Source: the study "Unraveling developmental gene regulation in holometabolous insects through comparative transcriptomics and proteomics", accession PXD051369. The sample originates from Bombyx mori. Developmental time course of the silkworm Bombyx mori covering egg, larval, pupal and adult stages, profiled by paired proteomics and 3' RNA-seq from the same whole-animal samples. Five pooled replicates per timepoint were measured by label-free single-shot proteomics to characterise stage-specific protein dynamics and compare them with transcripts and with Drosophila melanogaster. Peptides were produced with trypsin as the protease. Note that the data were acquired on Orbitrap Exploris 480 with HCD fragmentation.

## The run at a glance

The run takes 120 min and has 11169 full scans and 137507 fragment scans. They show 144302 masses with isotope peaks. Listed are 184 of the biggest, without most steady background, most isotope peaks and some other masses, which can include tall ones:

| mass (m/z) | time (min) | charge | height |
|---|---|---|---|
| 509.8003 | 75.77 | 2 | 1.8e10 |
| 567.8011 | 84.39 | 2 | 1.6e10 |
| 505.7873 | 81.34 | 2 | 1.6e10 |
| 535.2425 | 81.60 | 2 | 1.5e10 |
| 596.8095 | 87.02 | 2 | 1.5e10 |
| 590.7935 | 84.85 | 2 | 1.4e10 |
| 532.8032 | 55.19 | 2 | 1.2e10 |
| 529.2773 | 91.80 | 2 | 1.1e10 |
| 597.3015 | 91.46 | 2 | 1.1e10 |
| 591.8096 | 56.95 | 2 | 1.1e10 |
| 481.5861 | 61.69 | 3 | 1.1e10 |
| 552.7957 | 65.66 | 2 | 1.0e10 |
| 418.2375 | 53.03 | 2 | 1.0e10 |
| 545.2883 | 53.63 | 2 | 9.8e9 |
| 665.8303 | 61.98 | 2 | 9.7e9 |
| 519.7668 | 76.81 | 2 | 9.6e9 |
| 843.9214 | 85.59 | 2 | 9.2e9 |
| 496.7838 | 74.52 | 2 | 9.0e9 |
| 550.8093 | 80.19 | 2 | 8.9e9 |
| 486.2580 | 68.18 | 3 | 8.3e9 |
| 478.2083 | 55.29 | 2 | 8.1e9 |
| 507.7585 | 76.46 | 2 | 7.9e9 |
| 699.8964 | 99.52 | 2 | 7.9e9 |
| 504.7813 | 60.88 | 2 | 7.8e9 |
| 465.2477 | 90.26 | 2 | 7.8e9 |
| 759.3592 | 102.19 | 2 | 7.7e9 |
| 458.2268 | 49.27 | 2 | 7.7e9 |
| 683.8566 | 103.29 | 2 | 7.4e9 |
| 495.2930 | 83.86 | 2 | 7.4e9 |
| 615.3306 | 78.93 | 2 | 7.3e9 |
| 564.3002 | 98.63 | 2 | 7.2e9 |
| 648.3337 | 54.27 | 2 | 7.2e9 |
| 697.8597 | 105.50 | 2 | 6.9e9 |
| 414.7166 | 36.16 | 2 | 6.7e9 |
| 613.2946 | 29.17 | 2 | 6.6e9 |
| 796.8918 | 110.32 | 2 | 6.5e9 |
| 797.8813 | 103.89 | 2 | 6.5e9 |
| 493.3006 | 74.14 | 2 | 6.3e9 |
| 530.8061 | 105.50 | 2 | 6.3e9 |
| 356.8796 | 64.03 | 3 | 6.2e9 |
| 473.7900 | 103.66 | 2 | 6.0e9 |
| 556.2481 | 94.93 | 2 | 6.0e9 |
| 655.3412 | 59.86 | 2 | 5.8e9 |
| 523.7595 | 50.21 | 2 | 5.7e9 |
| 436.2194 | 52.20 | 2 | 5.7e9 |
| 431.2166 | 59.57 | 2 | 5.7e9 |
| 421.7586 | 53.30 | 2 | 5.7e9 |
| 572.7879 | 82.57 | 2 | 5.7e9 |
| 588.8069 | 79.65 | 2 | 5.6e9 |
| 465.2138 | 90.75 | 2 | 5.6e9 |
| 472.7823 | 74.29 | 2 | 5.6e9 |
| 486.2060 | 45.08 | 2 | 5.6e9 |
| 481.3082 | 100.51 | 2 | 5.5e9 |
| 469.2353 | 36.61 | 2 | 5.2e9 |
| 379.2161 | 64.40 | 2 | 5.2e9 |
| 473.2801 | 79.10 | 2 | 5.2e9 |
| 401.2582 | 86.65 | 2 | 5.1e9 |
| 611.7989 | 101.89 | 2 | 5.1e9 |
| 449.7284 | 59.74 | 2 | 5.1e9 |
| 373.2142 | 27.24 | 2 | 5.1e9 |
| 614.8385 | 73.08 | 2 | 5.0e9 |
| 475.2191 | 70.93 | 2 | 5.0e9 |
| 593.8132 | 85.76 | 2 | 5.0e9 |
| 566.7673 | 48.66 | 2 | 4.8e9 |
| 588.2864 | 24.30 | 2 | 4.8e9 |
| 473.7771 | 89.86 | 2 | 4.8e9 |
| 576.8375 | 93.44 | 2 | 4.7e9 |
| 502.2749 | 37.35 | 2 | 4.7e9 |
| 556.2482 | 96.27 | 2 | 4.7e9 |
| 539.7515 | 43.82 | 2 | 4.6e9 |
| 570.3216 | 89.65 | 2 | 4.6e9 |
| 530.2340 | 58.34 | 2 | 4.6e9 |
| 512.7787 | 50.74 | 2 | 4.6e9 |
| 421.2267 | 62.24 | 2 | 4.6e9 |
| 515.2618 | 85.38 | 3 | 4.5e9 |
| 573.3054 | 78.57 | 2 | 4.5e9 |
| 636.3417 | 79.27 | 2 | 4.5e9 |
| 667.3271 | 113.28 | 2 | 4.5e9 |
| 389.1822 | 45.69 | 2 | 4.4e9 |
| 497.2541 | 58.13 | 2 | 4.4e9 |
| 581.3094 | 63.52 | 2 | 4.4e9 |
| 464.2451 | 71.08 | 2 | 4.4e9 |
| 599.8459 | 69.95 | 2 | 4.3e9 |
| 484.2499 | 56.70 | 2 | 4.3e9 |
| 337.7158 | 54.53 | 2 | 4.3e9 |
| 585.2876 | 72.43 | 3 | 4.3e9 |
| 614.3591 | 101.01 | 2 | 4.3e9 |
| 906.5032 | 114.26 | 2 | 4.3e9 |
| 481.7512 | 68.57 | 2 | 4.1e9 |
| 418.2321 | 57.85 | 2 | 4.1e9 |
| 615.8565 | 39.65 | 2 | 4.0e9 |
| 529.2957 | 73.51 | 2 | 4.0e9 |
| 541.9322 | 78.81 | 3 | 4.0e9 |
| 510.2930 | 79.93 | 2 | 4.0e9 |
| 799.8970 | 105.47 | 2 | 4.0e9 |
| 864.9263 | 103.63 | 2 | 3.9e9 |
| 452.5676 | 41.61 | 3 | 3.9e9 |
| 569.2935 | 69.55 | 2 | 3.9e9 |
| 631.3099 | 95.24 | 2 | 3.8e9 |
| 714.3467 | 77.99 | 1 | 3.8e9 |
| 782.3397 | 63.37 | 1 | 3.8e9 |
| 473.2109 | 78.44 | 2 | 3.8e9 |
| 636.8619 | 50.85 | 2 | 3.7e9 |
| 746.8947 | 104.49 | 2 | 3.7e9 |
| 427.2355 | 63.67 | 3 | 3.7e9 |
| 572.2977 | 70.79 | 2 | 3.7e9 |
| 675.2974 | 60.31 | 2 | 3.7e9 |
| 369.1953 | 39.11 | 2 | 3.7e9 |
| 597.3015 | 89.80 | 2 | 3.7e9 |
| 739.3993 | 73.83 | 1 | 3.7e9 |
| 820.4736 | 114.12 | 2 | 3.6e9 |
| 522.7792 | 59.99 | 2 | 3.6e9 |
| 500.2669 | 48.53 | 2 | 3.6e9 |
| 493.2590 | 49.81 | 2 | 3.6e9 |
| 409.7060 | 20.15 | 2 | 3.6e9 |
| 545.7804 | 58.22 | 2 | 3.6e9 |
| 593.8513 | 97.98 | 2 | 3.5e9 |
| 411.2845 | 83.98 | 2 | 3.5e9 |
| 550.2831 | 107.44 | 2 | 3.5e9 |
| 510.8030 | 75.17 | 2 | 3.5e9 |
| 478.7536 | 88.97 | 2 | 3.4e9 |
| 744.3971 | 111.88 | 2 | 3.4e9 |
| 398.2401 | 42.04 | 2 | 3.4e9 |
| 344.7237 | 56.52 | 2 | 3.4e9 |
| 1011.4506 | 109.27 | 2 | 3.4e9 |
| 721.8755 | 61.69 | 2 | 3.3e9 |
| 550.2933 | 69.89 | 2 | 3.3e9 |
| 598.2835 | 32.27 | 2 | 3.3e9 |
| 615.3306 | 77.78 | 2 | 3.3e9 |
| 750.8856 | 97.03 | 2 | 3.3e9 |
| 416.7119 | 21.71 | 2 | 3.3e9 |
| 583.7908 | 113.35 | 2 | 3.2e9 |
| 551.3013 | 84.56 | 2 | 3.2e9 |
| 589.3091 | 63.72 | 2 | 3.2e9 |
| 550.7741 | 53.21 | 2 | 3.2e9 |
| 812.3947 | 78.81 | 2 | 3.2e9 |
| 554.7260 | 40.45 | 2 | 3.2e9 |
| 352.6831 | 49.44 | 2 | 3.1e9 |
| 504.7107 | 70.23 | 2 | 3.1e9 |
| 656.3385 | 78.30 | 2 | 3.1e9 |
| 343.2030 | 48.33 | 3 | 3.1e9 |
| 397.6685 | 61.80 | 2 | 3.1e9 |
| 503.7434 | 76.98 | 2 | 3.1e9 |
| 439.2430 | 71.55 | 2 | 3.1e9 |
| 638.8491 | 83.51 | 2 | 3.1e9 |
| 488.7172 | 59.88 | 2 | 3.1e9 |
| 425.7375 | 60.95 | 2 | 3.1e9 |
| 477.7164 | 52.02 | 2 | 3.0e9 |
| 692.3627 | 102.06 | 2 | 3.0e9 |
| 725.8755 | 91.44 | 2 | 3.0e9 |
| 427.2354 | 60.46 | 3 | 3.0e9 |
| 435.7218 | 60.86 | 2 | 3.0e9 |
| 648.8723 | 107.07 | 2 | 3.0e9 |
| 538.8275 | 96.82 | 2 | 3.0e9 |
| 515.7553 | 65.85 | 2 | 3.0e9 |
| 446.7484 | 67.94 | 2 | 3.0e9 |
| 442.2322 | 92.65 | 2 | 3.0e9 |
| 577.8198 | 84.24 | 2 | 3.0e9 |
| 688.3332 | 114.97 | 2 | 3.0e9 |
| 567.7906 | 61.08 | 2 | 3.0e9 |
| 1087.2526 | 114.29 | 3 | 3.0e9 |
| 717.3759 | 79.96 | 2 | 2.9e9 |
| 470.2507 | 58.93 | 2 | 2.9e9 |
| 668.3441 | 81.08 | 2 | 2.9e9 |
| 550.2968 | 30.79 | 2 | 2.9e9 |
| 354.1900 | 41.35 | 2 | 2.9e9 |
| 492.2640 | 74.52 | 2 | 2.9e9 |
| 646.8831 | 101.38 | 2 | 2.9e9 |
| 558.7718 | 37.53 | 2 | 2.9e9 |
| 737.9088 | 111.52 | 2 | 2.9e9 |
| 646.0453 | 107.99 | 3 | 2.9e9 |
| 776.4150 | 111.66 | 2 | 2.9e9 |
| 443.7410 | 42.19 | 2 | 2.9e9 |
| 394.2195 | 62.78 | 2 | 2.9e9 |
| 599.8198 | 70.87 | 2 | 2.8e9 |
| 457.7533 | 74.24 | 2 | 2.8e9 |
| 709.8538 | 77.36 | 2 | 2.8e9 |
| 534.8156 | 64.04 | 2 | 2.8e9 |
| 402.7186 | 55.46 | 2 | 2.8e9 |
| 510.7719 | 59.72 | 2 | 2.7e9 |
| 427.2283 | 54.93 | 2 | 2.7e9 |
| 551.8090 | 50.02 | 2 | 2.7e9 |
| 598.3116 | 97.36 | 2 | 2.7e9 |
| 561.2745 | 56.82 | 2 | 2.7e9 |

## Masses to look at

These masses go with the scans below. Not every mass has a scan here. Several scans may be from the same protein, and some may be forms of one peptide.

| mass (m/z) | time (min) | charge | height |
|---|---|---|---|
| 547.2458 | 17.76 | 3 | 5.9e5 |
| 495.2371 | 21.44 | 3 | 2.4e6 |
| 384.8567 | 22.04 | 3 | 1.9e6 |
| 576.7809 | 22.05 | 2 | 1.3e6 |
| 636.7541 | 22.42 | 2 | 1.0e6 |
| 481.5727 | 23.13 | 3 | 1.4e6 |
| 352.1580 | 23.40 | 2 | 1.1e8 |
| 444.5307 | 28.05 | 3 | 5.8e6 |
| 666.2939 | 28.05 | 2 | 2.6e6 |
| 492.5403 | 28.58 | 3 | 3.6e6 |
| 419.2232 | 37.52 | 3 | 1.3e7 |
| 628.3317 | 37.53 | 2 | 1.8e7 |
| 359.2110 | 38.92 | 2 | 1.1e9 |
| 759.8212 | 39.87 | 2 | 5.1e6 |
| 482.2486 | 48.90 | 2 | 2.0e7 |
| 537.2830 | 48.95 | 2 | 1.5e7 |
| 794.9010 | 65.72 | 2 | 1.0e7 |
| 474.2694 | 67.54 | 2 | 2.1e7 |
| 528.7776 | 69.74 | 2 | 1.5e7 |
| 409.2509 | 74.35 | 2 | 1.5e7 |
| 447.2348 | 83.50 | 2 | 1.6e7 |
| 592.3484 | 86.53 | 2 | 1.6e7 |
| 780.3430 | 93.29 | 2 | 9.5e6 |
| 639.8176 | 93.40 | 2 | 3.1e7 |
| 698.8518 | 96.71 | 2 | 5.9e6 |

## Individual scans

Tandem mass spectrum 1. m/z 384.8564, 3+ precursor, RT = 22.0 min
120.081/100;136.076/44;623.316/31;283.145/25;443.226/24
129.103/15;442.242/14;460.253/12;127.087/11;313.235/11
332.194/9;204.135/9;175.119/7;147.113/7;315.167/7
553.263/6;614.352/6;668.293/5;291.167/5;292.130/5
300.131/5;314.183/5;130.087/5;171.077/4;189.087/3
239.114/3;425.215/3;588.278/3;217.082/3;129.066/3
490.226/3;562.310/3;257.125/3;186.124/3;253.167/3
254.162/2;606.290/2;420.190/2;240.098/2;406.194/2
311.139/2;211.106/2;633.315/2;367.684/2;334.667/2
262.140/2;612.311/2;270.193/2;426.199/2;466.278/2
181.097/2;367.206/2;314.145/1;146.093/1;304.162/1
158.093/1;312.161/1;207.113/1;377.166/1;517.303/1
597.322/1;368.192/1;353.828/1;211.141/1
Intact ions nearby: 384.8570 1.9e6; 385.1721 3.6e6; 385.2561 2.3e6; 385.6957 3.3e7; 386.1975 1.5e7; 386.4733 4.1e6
Ranked matches:
#1 NQEIYKDDK (prob. 90%)
Protein: palmitoyl-CoA hydrolase (A0A8R2HS82)
Fragment matches:
- 147.113: y1
- 262.140: y2
- 377.166: y3
- 189.087: y3^2
- 334.667: y5^2
- 129.103: y1-H2O
- 130.087: y1-NH3
- 136.076: immonium Y
Probable co-eluting peptide: TDFDSGK, 2+, precursor 385.17. Ions: y2 204.135, b2 217.082, y3 291.167, y4 406.194, y5 553.263, y6 668.293

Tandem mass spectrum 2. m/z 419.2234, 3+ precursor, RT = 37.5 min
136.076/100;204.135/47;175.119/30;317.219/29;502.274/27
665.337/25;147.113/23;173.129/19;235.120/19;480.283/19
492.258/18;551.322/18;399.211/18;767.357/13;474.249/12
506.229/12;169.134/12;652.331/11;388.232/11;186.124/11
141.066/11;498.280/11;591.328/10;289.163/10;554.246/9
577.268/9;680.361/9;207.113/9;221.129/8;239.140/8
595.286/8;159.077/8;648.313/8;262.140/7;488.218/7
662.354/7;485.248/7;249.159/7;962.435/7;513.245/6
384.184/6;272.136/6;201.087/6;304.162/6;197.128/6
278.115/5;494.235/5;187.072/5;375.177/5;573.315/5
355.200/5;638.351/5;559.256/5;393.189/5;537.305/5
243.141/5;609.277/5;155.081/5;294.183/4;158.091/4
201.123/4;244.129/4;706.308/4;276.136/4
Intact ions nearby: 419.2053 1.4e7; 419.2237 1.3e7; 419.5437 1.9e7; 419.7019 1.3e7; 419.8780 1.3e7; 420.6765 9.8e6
Ranked matches:
#1 HPGTVVYNVNR (prob. 99%)
Protein: palmitoyl-CoA hydrolase (A0A8R2HS82)
Fragment matches:
- 175.119: y1
- 289.163: y2
- 388.232: y3
- 502.274: y4
- 665.337: y5
- 235.120: b2
- 393.189: b4
- 492.258: b5
- 591.328: b6
- 158.091: y1-NH3
- 272.136: y2-NH3
- 485.248: y4-NH3
- 648.313: y5-NH3
- 375.177: b4-H2O
- 474.249: b5-H2O
- 573.315: b6-H2O
- 355.200: int(PGTV)
- 136.076: immonium Y

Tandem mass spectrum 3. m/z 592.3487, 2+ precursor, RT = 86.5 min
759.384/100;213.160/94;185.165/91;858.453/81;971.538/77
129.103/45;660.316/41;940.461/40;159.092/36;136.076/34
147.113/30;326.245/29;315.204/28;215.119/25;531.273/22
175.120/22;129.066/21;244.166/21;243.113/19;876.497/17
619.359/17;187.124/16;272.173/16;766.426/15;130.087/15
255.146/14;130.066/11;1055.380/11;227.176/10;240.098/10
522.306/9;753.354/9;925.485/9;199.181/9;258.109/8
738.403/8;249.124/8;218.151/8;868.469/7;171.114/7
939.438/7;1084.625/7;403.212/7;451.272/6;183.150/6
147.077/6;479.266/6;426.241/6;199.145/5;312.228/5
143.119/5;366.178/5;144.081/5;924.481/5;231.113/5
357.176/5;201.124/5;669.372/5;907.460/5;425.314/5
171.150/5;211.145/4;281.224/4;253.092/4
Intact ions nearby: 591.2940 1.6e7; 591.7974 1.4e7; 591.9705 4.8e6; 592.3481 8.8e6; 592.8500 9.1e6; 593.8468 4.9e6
Ranked matches:
#1 VLLVVEQMPR (prob. 99%)
Protein: Uncharacterized protein (A0A8R2HQE7)
Fragment matches:
- 175.120: y1
- 272.173: y2
- 403.212: y3
- 531.273: y4
- 660.316: y5
- 759.384: y6
- 858.453: y7
- 971.538: y8
- 1084.625: y9
- 213.160: b2
- 326.245: b3
- 425.314: b4
- 255.146: y2-NH3
- 185.165: a2
- 171.150: int(VV-CO)
- 199.145: int(VV)
- 199.181: int(LL-CO)
- 227.176: int(LL)
- 240.098: int(EQ-H2O)
- 258.109: int(EQ)
- 312.228: int(LVV)
- 357.176: int(VEQ)

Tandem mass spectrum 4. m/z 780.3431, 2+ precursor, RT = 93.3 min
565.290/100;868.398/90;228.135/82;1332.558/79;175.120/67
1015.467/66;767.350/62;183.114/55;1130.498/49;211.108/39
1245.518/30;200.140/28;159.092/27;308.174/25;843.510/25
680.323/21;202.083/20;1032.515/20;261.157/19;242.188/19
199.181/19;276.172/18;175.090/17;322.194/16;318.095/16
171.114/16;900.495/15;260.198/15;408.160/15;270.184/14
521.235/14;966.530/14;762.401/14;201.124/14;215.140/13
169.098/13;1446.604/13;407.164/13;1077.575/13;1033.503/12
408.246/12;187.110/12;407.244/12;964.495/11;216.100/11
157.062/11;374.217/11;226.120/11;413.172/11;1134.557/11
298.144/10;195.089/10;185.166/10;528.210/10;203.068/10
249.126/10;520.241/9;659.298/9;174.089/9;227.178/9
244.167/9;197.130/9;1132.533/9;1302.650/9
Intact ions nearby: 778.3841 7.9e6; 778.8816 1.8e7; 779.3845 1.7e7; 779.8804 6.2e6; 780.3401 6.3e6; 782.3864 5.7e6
Ranked matches:
#1 LNSDDFTSDGWFR (prob. 99%)
Protein: Uncharacterized protein (A0A8R2HQE7)
Fragment matches:
- 175.120: y1
- 565.290: y4
- 680.323: y5
- 767.350: y6
- 868.398: y7
- 1015.467: y8
- 1130.498: y9
- 1245.518: y10
- 1332.558: y11
- 1446.604: y12
- 228.135: b2
- 211.108: b2-NH3
- 298.144: b3-NH3
- 413.172: b4-NH3
- 200.140: a2
- 174.089: int(NS-CO)
- 202.083: int(NS)
- 203.068: int(SD)
- 249.126: int(FT)
- 318.095: int(SDD)
- 159.092: immonium W

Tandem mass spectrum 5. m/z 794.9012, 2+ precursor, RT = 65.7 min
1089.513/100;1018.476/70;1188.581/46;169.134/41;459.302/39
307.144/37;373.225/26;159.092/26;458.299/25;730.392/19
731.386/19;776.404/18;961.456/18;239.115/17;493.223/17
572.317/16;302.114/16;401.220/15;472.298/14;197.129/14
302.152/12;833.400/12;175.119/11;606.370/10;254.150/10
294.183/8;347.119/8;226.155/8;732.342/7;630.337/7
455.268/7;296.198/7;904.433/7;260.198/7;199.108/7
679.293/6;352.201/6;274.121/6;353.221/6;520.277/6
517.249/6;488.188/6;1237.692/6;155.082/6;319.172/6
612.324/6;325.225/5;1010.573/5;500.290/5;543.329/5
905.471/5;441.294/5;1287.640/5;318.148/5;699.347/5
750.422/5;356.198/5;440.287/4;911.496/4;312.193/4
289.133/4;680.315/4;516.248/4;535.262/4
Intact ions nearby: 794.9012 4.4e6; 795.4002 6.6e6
Ranked matches:
#1 FGPVVAGGATC(cam)PGVSGR (prob. 99%)
Protein: BCAS3 WD40 domain-containing protein (A0A8R2R2C4)
Fragment matches:
- 175.119: y1
- 319.172: y3
- 572.317: y6
- 732.342: y7
- 833.400: y8
- 904.433: y9
- 961.456: y10
- 1018.476: y11
- 1089.513: y12
- 1188.581: y13
- 1287.640: y14
- 302.152: b3
- 401.220: b4
- 500.290: b5
- 373.225: a4
- 254.150: int(GPV)
- 296.198: int(PVV)
- 353.221: int(GPVV)

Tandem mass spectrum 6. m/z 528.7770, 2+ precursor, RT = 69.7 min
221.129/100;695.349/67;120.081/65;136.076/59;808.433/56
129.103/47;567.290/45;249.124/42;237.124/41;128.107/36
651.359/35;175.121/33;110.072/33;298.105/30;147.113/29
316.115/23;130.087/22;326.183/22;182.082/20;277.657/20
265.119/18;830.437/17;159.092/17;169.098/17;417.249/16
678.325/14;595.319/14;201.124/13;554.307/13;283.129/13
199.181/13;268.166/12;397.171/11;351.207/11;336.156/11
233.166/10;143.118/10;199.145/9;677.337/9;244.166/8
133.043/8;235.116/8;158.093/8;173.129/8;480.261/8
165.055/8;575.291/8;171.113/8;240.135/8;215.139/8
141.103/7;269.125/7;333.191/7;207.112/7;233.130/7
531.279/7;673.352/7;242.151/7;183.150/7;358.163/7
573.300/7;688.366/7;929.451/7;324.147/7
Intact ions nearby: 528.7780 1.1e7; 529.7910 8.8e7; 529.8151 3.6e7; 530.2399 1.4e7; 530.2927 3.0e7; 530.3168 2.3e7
Ranked matches:
#1 TFIQSFSAR (prob. 99%)
Protein: Gamma-secretase subunit Aph-1 (101742356, A0A8R2AJ20)
Fragment matches:
- 175.121: y1
- 333.191: y3
- 480.261: y4
- 567.290: y5
- 695.349: y6
- 808.433: y7
- 249.124: b2
- 158.093: y1-NH3
- 677.337: y6-H2O
- 678.325: y6-NH3
- 221.129: a2
- 120.081: immonium F

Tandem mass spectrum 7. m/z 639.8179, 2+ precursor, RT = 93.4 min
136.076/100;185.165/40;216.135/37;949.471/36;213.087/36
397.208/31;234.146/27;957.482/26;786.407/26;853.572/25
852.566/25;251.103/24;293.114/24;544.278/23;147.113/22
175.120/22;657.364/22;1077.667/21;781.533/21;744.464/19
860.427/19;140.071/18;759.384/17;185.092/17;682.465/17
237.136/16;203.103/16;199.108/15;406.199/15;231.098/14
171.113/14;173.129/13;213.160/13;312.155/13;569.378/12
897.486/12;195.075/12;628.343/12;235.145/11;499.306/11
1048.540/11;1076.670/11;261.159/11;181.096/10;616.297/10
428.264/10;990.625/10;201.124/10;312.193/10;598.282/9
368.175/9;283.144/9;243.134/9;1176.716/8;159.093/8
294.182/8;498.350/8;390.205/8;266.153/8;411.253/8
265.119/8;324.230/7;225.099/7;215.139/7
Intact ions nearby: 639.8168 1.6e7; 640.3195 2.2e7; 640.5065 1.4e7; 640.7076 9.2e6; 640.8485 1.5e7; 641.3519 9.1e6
Ranked matches:
#1 ETVYELFYSK (prob. 99%)
Protein: palmitoyl-CoA hydrolase (A0A8R2HS82)
Fragment matches:
- 147.113: y1
- 234.146: y2
- 397.208: y3
- 544.278: y4
- 657.364: y5
- 786.407: y6
- 949.471: y7
- 1048.540: y8
- 231.098: b2
- 216.135: y2-H2O
- 213.087: b2-H2O
- 312.155: b3-H2O
- 203.103: a2
- 390.205: int(ELF)
- 406.199: int(YEL)
- 136.076: immonium Y
Probable co-eluting peptide: VHMFTPFTPTMEAPGVR, 3+, precursor 639.99. Ions: y1 175.120, b2 237.136, b3 368.175, y4 428.264, b5 616.297, y6 628.343, y7 759.384, y8 860.427, y9 957.482

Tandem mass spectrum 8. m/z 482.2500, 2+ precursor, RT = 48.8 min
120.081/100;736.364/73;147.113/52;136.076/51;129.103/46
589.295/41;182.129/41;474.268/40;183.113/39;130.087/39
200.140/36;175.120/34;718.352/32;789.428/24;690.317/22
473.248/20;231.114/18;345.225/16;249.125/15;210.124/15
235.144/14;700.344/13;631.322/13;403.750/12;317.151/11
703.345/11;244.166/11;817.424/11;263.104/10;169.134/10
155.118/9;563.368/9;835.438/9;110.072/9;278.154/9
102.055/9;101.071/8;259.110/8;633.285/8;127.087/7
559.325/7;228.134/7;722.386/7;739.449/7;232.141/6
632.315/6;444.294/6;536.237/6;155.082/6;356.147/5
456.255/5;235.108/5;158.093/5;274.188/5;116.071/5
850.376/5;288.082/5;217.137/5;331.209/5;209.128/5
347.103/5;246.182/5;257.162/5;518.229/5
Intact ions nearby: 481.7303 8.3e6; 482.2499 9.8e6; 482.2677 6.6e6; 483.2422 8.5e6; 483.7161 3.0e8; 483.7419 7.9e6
Ranked matches:
#1 QVFDEAVR (prob. 99%)
Protein: Ras-related C3 botulinum toxin substrate 1 (A0A8R2ANW5)
Fragment matches:
- 175.120: y1
- 274.188: y2
- 345.225: y3
- 474.268: y4
- 589.295: y5
- 736.364: y6
- 835.438: y7
- 228.134: b2
- 690.317: b6
- 158.093: y1-NH3
- 257.162: y2-NH3
- 456.255: y4-H2O
- 718.352: y6-H2O
- 817.424: y7-H2O
- 210.124: b2-H2O
- 101.071: a1
- 200.140: a2
- 473.248: parent-H2O^2
- 235.108: int(FD-CO)
- 263.104: int(FD)
- 102.055: immonium E
- 120.081: immonium F

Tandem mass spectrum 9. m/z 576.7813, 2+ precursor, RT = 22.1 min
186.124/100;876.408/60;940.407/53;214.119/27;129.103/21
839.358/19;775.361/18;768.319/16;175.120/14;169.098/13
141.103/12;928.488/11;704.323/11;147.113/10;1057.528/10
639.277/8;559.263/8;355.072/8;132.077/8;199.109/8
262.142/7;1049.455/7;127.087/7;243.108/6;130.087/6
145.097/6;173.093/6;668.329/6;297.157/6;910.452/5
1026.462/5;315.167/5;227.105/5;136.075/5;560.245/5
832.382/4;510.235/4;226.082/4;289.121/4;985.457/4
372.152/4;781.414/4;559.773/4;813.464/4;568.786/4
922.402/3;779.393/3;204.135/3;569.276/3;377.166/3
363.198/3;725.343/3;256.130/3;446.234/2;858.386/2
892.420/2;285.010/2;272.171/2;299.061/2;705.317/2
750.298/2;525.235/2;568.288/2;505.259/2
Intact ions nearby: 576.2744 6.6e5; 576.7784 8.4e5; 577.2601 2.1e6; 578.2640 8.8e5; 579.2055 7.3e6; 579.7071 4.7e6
The same neutral mass as scan 1, at another charge and at about the same time. The peaks in common include that scan's y1, y2 and y3.
Ranked matches:
#1 NQEIYKDDK (prob. 90%)
Protein: palmitoyl-CoA hydrolase (A0A8R2HS82)
Fragment matches:
- 147.113: y1
- 262.142: y2
- 377.166: y3
- 505.259: y4
- 668.329: y5
- 781.414: y6
- 910.452: y7
- 243.108: b2
- 372.152: b3
- 129.103: y1-H2O
- 130.087: y1-NH3
- 226.082: b2-NH3
- 136.075: immonium Y

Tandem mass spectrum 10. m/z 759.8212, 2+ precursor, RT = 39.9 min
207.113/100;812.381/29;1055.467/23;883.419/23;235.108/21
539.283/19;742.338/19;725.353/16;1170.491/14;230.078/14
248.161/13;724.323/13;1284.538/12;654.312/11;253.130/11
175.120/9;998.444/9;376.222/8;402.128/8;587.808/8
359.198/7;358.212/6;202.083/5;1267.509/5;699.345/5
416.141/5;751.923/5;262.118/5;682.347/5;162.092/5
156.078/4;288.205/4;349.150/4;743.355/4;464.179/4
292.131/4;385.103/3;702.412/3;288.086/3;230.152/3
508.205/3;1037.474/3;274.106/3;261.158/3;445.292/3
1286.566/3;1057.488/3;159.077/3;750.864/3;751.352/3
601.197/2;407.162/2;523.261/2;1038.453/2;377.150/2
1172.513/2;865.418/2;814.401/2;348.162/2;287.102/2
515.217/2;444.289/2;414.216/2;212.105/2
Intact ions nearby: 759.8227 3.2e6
Ranked matches:
#1 SFNDGDASADYQTK (prob. 99%)
Protein: Sericin 2 (Ser2, D2WL76)
Fragment matches:
- 248.161: y2
- 376.222: y3
- 539.283: y4
- 654.312: y5
- 725.353: y6
- 812.381: y7
- 883.419: y8
- 998.444: y9
- 1055.467: y10
- 1170.491: y11
- 1284.538: y12
- 235.108: b2
- 349.150: b3
- 464.179: b4
- 230.152: y2-H2O
- 358.212: y3-H2O
- 1267.509: y12-NH3
- 207.113: a2
- 159.077: int(AS)
- 202.083: int(ND-CO)
- 230.078: int(ND)
- 262.118: int(FN)
- 274.106: int(DAS)
- 287.102: int(NDG)
- 288.086: int(DGD)
- 292.131: int(YQ)
- 402.128: int(NDGD)
- 508.205: int(DYQT)

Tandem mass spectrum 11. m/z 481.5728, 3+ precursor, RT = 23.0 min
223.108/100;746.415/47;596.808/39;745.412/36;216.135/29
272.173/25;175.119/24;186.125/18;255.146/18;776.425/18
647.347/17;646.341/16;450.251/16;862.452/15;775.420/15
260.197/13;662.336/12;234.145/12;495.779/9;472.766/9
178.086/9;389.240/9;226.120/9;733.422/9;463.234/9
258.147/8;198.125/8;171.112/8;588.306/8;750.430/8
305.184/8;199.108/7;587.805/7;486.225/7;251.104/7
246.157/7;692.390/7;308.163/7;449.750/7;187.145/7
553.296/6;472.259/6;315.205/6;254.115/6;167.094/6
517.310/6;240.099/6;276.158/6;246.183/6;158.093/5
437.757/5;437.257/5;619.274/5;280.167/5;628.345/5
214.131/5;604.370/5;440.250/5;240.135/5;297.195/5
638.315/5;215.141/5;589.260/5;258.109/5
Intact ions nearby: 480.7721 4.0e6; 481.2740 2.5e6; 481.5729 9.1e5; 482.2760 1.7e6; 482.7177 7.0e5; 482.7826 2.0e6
Ranked matches:
#1 SYSDKEESKLEK (prob. 99%)
Protein: Sericin 2 (Ser2, D2WL76)
Fragment matches:
- 276.158: y2
- 389.240: y3
- 604.370: y5
- 733.422: y6
- 862.452: y7
- 495.779: y8^2
- 553.296: y9^2
- 596.808: y10^2
- 251.104: b2
- 258.147: y2-H2O
- 587.805: y10-H2O^2
- 588.306: y10-NH3^2
- 223.108: a2

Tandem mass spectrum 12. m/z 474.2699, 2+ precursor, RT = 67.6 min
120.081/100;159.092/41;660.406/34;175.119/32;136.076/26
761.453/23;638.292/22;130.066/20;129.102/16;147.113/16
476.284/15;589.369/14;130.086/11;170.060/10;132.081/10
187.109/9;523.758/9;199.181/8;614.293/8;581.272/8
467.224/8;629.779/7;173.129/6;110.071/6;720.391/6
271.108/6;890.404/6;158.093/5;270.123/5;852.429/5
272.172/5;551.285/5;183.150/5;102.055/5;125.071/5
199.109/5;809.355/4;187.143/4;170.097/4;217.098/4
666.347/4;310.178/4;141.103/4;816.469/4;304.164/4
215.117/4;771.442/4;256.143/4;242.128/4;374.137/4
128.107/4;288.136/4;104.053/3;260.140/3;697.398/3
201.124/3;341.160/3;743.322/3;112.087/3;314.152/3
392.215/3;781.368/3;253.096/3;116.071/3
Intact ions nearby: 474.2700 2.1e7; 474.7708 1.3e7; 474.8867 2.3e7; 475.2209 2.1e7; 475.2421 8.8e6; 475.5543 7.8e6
Ranked matches:
#1 WTAISTLR (prob. 99%)
Protein: BCAS3 WD40 domain-containing protein (A0A8R2R2C4)
Fragment matches:
- 175.119: y1
- 476.284: y4
- 589.369: y5
- 660.406: y6
- 761.453: y7
- 288.136: b2
- 158.093: y1-NH3
- 270.123: b2-H2O
- 341.160: b3-H2O
- 260.140: a2
- 112.087: immonium R-NH3
- 159.092: immonium W
Probable co-eluting peptide: FNDRFEFYER, 3+, precursor 474.89. Ions: y2 304.164, y3 467.224, y4 614.293, b6 809.355, y6 890.404

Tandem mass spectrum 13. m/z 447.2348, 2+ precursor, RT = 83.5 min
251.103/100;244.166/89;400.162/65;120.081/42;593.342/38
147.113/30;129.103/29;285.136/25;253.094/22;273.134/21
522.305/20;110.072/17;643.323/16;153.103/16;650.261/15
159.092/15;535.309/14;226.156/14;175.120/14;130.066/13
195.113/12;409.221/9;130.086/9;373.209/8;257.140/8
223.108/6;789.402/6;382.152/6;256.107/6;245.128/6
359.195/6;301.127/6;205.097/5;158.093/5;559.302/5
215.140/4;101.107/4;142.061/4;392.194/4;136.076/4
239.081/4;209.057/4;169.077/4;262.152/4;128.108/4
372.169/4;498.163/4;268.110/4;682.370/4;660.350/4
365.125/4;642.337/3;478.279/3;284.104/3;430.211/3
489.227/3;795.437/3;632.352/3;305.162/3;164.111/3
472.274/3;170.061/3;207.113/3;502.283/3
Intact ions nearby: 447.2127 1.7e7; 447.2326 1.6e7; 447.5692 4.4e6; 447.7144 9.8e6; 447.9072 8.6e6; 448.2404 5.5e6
Ranked matches:
#1 NWALFSR (prob. 99%)
Protein: Transmembrane protein 18 (A0A8R2ASA9)
Fragment matches:
- 175.120: y1
- 262.152: y2
- 409.221: y3
- 522.305: y4
- 593.342: y5
- 372.169: b3
- 158.093: y1-NH3
- 245.128: y2-NH3
- 392.194: y3-NH3
- 284.104: b2-NH3
- 273.134: a2
- 120.081: immonium F
- 159.092: immonium W

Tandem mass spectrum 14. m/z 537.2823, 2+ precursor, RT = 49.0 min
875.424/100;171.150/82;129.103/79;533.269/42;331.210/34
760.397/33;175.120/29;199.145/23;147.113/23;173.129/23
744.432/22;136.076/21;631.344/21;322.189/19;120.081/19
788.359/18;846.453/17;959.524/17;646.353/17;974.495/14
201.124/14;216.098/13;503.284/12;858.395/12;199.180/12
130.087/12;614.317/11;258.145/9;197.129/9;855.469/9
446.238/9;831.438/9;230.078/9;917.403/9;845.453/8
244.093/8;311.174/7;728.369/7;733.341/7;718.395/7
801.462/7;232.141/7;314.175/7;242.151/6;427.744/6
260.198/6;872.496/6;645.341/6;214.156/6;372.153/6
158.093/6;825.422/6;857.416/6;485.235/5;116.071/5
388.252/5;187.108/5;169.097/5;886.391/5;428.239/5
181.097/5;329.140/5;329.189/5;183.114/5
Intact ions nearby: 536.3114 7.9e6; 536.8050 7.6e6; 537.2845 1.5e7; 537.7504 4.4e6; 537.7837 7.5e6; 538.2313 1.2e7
Ranked matches:
#1 VVDNLSDVGR (prob. 99%)
Protein: Uncharacterized protein (A0A8R2HQE7)
Fragment matches:
- 175.120: y1
- 232.141: y2
- 331.210: y3
- 446.238: y4
- 533.269: y5
- 646.353: y6
- 760.397: y7
- 875.424: y8
- 974.495: y9
- 199.145: b2
- 314.175: b3
- 158.093: y1-NH3
- 857.416: y8-H2O
- 858.395: y8-NH3
- 171.150: a2
- 230.078: int(DN)
Probable co-eluting peptide: LSQIQDQLK, 2+, precursor 536.80. Ions: y1 147.113, b2 201.124, y2 260.198, y4 503.284, y5 631.344, y6 744.432, y8 959.524

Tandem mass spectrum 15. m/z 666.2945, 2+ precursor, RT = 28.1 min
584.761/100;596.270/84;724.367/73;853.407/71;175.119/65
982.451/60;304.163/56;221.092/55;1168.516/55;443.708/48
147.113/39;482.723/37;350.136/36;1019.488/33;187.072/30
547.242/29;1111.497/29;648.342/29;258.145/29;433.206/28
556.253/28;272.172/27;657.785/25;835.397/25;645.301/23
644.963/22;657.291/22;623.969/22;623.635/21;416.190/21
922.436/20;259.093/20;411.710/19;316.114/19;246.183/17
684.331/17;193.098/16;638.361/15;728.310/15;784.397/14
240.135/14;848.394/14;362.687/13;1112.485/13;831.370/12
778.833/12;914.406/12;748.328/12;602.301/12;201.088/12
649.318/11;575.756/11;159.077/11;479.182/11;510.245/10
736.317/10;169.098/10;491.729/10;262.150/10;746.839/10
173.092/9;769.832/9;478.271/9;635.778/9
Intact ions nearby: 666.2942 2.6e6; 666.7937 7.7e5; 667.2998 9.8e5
Ranked matches:
#1 YGEEEKYEER (prob. 99%)
Protein: Sericin 2 (Ser2, D2WL76)
Fragment matches:
- 175.119: y1
- 304.163: y2
- 433.206: y3
- 596.270: y4
- 724.367: y5
- 362.687: y5^2
- 853.407: y6
- 982.451: y7
- 491.729: y7^2
- 1111.497: y8
- 556.253: y8^2
- 1168.516: y9
- 584.761: y9^2
- 221.092: b2
- 350.136: b3
- 479.182: b4
- 736.317: b6
- 835.397: y6-H2O
- 482.723: y7-H2O^2
- 547.242: y8-H2O^2
- 575.756: y9-H2O^2
- 193.098: a2
- 657.291: parent-H2O^2
- 657.785: parent-NH3^2
- 159.077: int(GE-CO)
- 187.072: int(GE)
- 240.135: int(EK-H2O)
- 258.145: int(EK)
- 259.093: int(EE)
- 316.114: int(GEE)

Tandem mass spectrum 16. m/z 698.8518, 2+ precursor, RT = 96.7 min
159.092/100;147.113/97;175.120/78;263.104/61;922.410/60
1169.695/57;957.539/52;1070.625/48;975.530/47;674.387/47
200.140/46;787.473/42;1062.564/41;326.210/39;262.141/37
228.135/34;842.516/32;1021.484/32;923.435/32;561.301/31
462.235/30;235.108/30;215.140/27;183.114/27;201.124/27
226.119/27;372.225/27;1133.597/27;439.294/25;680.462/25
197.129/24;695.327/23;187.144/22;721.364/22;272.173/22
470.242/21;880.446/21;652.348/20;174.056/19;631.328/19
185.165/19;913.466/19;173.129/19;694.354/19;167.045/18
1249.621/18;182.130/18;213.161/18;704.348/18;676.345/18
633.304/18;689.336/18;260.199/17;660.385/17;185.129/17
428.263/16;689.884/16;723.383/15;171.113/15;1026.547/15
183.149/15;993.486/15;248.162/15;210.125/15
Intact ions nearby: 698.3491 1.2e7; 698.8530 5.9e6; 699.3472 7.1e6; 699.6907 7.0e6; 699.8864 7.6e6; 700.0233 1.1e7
Ranked matches:
#1 FDASGMLLVTADR picked at isotope +1 (prob. 99%)
Protein: BCAS3 WD40 domain-containing protein (A0A8R2R2C4)
Fragment matches:
- 175.120: y1
- 462.235: y4
- 561.301: y5
- 674.387: y6
- 787.473: y7
- 975.530: y9
- 1062.564: y10
- 1133.597: y11
- 263.104: b2
- 235.108: a2

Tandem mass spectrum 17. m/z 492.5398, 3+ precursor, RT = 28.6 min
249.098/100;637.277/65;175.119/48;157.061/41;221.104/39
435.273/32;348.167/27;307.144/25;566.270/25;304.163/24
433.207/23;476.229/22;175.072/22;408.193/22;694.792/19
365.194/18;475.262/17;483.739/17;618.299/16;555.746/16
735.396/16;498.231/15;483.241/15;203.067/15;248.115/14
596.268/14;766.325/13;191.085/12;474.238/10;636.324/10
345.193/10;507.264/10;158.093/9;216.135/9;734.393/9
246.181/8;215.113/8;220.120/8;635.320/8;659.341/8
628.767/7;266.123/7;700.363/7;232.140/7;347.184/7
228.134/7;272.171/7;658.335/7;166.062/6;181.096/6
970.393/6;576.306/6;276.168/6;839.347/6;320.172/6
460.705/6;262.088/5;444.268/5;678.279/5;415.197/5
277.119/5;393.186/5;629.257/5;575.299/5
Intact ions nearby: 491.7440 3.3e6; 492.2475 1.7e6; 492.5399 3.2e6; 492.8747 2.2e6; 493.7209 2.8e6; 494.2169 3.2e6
Ranked matches:
#1 SDYDRNEYEER (prob. 99%)
Protein: Sericin 2 (Ser2, D2WL76)
Fragment matches:
- 175.119: y1
- 304.163: y2
- 433.207: y3
- 596.268: y4
- 839.347: y6
- 498.231: y7^2
- 555.746: y8^2
- 637.277: y9^2
- 694.792: y10^2
- 203.067: b2
- 158.093: y1-NH3
- 415.197: y3-H2O
- 628.767: y9-NH3^2
- 175.072: a2

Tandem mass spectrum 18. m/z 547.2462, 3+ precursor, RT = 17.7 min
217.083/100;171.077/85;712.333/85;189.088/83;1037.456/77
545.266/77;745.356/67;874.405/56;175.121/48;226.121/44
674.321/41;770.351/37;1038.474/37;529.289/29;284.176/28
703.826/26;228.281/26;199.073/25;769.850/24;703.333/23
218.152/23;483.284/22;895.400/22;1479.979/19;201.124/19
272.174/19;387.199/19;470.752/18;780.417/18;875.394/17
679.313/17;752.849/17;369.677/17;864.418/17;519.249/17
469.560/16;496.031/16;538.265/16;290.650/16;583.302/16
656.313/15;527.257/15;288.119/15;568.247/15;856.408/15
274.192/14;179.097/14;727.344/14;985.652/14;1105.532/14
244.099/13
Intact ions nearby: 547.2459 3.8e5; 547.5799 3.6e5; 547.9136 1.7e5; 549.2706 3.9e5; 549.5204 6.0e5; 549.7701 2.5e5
Ranked matches:
#1 TDGSNKYEAESSSHK (prob. 99%)
Protein: Sericin 2 (Ser2, D2WL76)
Fragment matches:
- 284.176: y2
- 545.266: y5
- 674.321: y6
- 745.356: y7
- 874.405: y8
- 1037.456: y9
- 712.333: y13^2
- 769.850: y14^2
- 217.083: b2
- 895.400: b8
- 527.257: y5-H2O
- 656.313: y6-H2O
- 727.344: y7-H2O
- 703.333: y13-H2O^2
- 703.826: y13-NH3^2
- 199.073: b2-H2O
- 189.088: a2
- 770.351: y14^2 iso1

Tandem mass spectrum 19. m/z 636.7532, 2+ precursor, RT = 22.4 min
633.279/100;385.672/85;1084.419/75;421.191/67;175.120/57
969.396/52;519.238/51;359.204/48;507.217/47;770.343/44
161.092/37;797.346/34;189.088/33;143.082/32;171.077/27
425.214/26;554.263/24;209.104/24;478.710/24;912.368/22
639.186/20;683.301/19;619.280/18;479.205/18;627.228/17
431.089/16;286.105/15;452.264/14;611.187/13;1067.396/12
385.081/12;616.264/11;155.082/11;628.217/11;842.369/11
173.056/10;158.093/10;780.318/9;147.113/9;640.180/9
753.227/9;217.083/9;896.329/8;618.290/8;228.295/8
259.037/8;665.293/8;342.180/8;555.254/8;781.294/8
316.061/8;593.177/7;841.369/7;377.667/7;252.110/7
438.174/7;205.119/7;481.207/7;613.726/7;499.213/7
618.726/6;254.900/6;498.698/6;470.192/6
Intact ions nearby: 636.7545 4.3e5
Ranked matches:
#1 STDGDNEESYR (prob. 99%)
Protein: Sericin 2 (Ser2, D2WL76)
Fragment matches:
- 175.120: y1
- 425.214: y3
- 554.263: y4
- 683.301: y5
- 797.346: y6
- 912.368: y7
- 969.396: y8
- 1084.419: y9
- 189.088: b2
- 158.093: y1-NH3
- 665.293: y5-H2O
- 780.318: y6-NH3
- 1067.396: y9-NH3
- 171.077: b2-H2O
- 286.105: b3-H2O
- 161.092: a2

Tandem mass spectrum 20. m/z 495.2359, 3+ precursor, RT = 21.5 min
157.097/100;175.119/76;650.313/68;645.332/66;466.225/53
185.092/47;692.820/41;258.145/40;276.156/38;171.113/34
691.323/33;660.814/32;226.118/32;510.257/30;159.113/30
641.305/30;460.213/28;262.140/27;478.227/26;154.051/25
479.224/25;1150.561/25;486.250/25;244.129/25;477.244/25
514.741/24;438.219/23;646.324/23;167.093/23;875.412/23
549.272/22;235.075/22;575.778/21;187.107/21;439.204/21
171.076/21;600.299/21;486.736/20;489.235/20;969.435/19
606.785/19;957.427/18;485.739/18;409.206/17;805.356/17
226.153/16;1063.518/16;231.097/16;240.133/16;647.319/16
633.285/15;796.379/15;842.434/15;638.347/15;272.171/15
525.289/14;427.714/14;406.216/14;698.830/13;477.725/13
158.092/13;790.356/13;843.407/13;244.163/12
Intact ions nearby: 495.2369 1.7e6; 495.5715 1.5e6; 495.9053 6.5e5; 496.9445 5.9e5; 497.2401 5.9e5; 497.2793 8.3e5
Ranked matches:
#1 SPSDKDTDKTFDK (prob. 99%)
Protein: Sericin 2 (Ser2, D2WL76)
Fragment matches:
- 262.140: y2
- 409.206: y3
- 510.257: y4
- 638.347: y5
- 427.714: y7^2
- 969.435: y8
- 549.272: y9^2
- 606.785: y10^2
- 650.313: y11^2
- 698.830: y12^2
- 466.225: y12^3
- 185.092: b2
- 641.305: y11-H2O^2
- 957.427: b9-NH3
- 157.097: a2
- 244.129: a3
- 489.235: parent-H2O^3

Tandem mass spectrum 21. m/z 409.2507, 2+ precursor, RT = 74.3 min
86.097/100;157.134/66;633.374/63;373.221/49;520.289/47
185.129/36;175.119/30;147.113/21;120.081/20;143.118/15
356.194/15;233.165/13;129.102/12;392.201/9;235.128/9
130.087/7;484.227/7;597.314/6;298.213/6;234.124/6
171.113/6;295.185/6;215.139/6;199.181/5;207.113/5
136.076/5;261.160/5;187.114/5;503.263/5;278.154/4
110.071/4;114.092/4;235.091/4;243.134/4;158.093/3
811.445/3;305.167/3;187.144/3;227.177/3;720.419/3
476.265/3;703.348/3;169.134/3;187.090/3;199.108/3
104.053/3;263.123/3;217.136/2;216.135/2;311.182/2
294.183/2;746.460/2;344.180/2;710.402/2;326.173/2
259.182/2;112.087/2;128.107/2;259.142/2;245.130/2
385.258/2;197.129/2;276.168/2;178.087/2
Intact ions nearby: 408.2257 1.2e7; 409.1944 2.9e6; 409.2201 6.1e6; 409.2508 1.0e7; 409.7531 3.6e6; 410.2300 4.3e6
Ranked matches:
#1 ALLFPTR (prob. 99%)
Protein: Uncharacterized protein (A0A8R2HQE7)
Fragment matches:
- 175.119: y1
- 276.168: y2
- 373.221: y3
- 520.289: y4
- 633.374: y5
- 746.460: y6
- 185.129: b2
- 298.213: b3
- 158.093: y1-NH3
- 259.142: y2-NH3
- 356.194: y3-NH3
- 503.263: y4-NH3
- 157.134: a2
- 171.113: int(PT-CO)
- 199.108: int(PT)
- 199.181: int(LL-CO)
- 217.136: int(FP-CO)
- 227.177: int(LL)
- 233.165: int(LF-CO)
- 245.130: int(FP)
- 261.160: int(LF)
- 86.097: immonium L/I
- 112.087: immonium R-NH3
- 120.081: immonium F

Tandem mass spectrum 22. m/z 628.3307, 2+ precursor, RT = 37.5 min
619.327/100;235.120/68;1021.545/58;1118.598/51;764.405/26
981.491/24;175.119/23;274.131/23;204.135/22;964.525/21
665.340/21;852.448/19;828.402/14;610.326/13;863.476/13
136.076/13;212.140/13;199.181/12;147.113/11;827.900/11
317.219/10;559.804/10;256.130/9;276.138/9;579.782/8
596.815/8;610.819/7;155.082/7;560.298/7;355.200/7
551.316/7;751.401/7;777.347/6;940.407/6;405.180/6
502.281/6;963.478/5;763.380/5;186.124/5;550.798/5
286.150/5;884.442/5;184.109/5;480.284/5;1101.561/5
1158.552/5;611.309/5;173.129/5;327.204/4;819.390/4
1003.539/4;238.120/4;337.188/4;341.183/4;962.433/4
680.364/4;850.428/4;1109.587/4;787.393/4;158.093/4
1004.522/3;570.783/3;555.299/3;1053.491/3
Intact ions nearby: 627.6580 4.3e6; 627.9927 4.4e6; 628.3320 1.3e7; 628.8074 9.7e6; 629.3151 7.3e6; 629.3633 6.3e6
Same neutral mass as scan 2, in a different charge state and at about the same time. Recurring here: that scan's b2, y1 and y5.
Ranked matches:
#1 HPGTVVYNVNR (prob. 99%)
Protein: palmitoyl-CoA hydrolase (A0A8R2HS82)
Fragment matches:
- 175.119: y1
- 665.340: y5
- 764.405: y6
- 863.476: y7
- 964.525: y8
- 1021.545: y9
- 1118.598: y10
- 559.804: y10^2
- 235.120: b2
- 158.093: y1-NH3
- 1003.539: y9-H2O
- 1004.522: y9-NH3
- 550.798: y10-H2O^2
- 274.131: b3-H2O
- 850.428: b8-H2O
- 619.327: parent-H2O^2
- 155.082: int(PG)
- 238.120: int(PGT-H2O)
- 256.130: int(PGT)
- 355.200: int(PGTV)
- 136.076: immonium Y

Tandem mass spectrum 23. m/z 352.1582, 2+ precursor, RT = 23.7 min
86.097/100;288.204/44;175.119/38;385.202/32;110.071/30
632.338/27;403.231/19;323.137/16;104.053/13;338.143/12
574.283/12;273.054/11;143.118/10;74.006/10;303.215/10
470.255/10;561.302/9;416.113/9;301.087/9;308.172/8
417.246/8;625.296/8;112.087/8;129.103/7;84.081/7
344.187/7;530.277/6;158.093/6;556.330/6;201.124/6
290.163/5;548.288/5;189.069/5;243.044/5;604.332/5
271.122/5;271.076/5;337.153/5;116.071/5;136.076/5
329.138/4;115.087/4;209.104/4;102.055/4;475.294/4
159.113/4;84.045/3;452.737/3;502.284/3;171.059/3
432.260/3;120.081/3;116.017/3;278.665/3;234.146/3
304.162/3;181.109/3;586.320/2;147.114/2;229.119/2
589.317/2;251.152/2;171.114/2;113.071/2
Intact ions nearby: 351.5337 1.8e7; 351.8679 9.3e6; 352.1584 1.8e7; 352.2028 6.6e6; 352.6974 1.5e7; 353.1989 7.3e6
Ranked matches: no confident match

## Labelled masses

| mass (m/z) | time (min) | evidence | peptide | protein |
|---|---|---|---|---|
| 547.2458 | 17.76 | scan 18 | TDGSNKYEAESSSHK | Ser2 |
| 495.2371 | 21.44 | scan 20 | SPSDKDTDKTFDK | Ser2 |
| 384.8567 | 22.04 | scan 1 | NQEIYKDDK | palmitoyl-CoA hydrolase (A0A8R2HS82) |
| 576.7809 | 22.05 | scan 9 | NQEIYKDDK | palmitoyl-CoA hydrolase (A0A8R2HS82) |
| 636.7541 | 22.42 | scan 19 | STDGDNEESYR | Ser2 |
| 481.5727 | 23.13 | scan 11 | SYSDKEESKLEK | Ser2 |
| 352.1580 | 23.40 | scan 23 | unknown | - |
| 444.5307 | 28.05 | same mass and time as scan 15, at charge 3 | YGEEEKYEER | Ser2 |
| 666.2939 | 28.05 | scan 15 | YGEEEKYEER | Ser2 |
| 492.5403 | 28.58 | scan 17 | SDYDRNEYEER | Ser2 |
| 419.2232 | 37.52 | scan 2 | HPGTVVYNVNR | palmitoyl-CoA hydrolase (A0A8R2HS82) |
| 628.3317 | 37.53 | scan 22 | HPGTVVYNVNR | palmitoyl-CoA hydrolase (A0A8R2HS82) |
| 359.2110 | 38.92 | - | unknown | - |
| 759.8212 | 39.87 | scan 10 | SFNDGDASADYQTK | Ser2 |
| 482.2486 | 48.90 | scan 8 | QVFDEAVR | Ras-related C3 botulinum toxin substrate 1 (A0A8R2ANW5) |
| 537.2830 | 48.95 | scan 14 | VVDNLSDVGR | Uncharacterized protein (A0A8R2HQE7) |
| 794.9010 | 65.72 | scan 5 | FGPVVAGGATC(cam)PGVSGR | BCAS3 WD40 domain-containing protein (A0A8R2R2C4) |
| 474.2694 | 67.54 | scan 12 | WTAISTLR | BCAS3 WD40 domain-containing protein (A0A8R2R2C4) |
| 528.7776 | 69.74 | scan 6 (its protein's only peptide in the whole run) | TFIQSFSAR | Gamma-secretase subunit Aph-1 (A0A8R2AJ20) (rests on one peptide) |
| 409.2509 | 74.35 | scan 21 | ALLFPTR | Uncharacterized protein (A0A8R2HQE7) |
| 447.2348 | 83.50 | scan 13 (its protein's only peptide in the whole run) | NWALFSR | Transmembrane protein 18 (A0A8R2ASA9) (rests on one peptide) |
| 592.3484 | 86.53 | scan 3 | VLLVVEQMPR | Uncharacterized protein (A0A8R2HQE7) |
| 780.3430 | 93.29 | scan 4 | LNSDDFTSDGWFR | Uncharacterized protein (A0A8R2HQE7) |
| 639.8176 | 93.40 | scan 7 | ETVYELFYSK | palmitoyl-CoA hydrolase (A0A8R2HS82) |
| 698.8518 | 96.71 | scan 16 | FDASGMLLVTADR picked at isotope +1 | BCAS3 WD40 domain-containing protein (A0A8R2R2C4) |

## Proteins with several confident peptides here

- Scans 1, 2, 7, 9 and 22: 3 peptides of palmitoyl-CoA hydrolase (A0A8R2HS82). These scans cover residues 47-57, 142-151 and 236-244 of its 291 residues.
- Scans 3, 4, 14 and 21: 4 peptides of Uncharacterized protein (A0A8R2HQE7). These scans cover residues 60-66, 198-207, 485-497 and 591-600 of its 623 residues.
- Scans 5, 12 and 16: 3 peptides of BCAS3 WD40 domain-containing protein (A0A8R2R2C4). These scans cover residues 338-350, 398-405 and 524-540 of its 1664 residues.
- Scans 10, 11, 15, 17, 18, 19 and 20: 7 peptides of Sericin 2 (Ser2, D2WL76). These scans cover residues 158-168, 191-200, 286-297, 447-460, 1346-1358, 1687-1701 and 1716-1726 of its 1758 residues.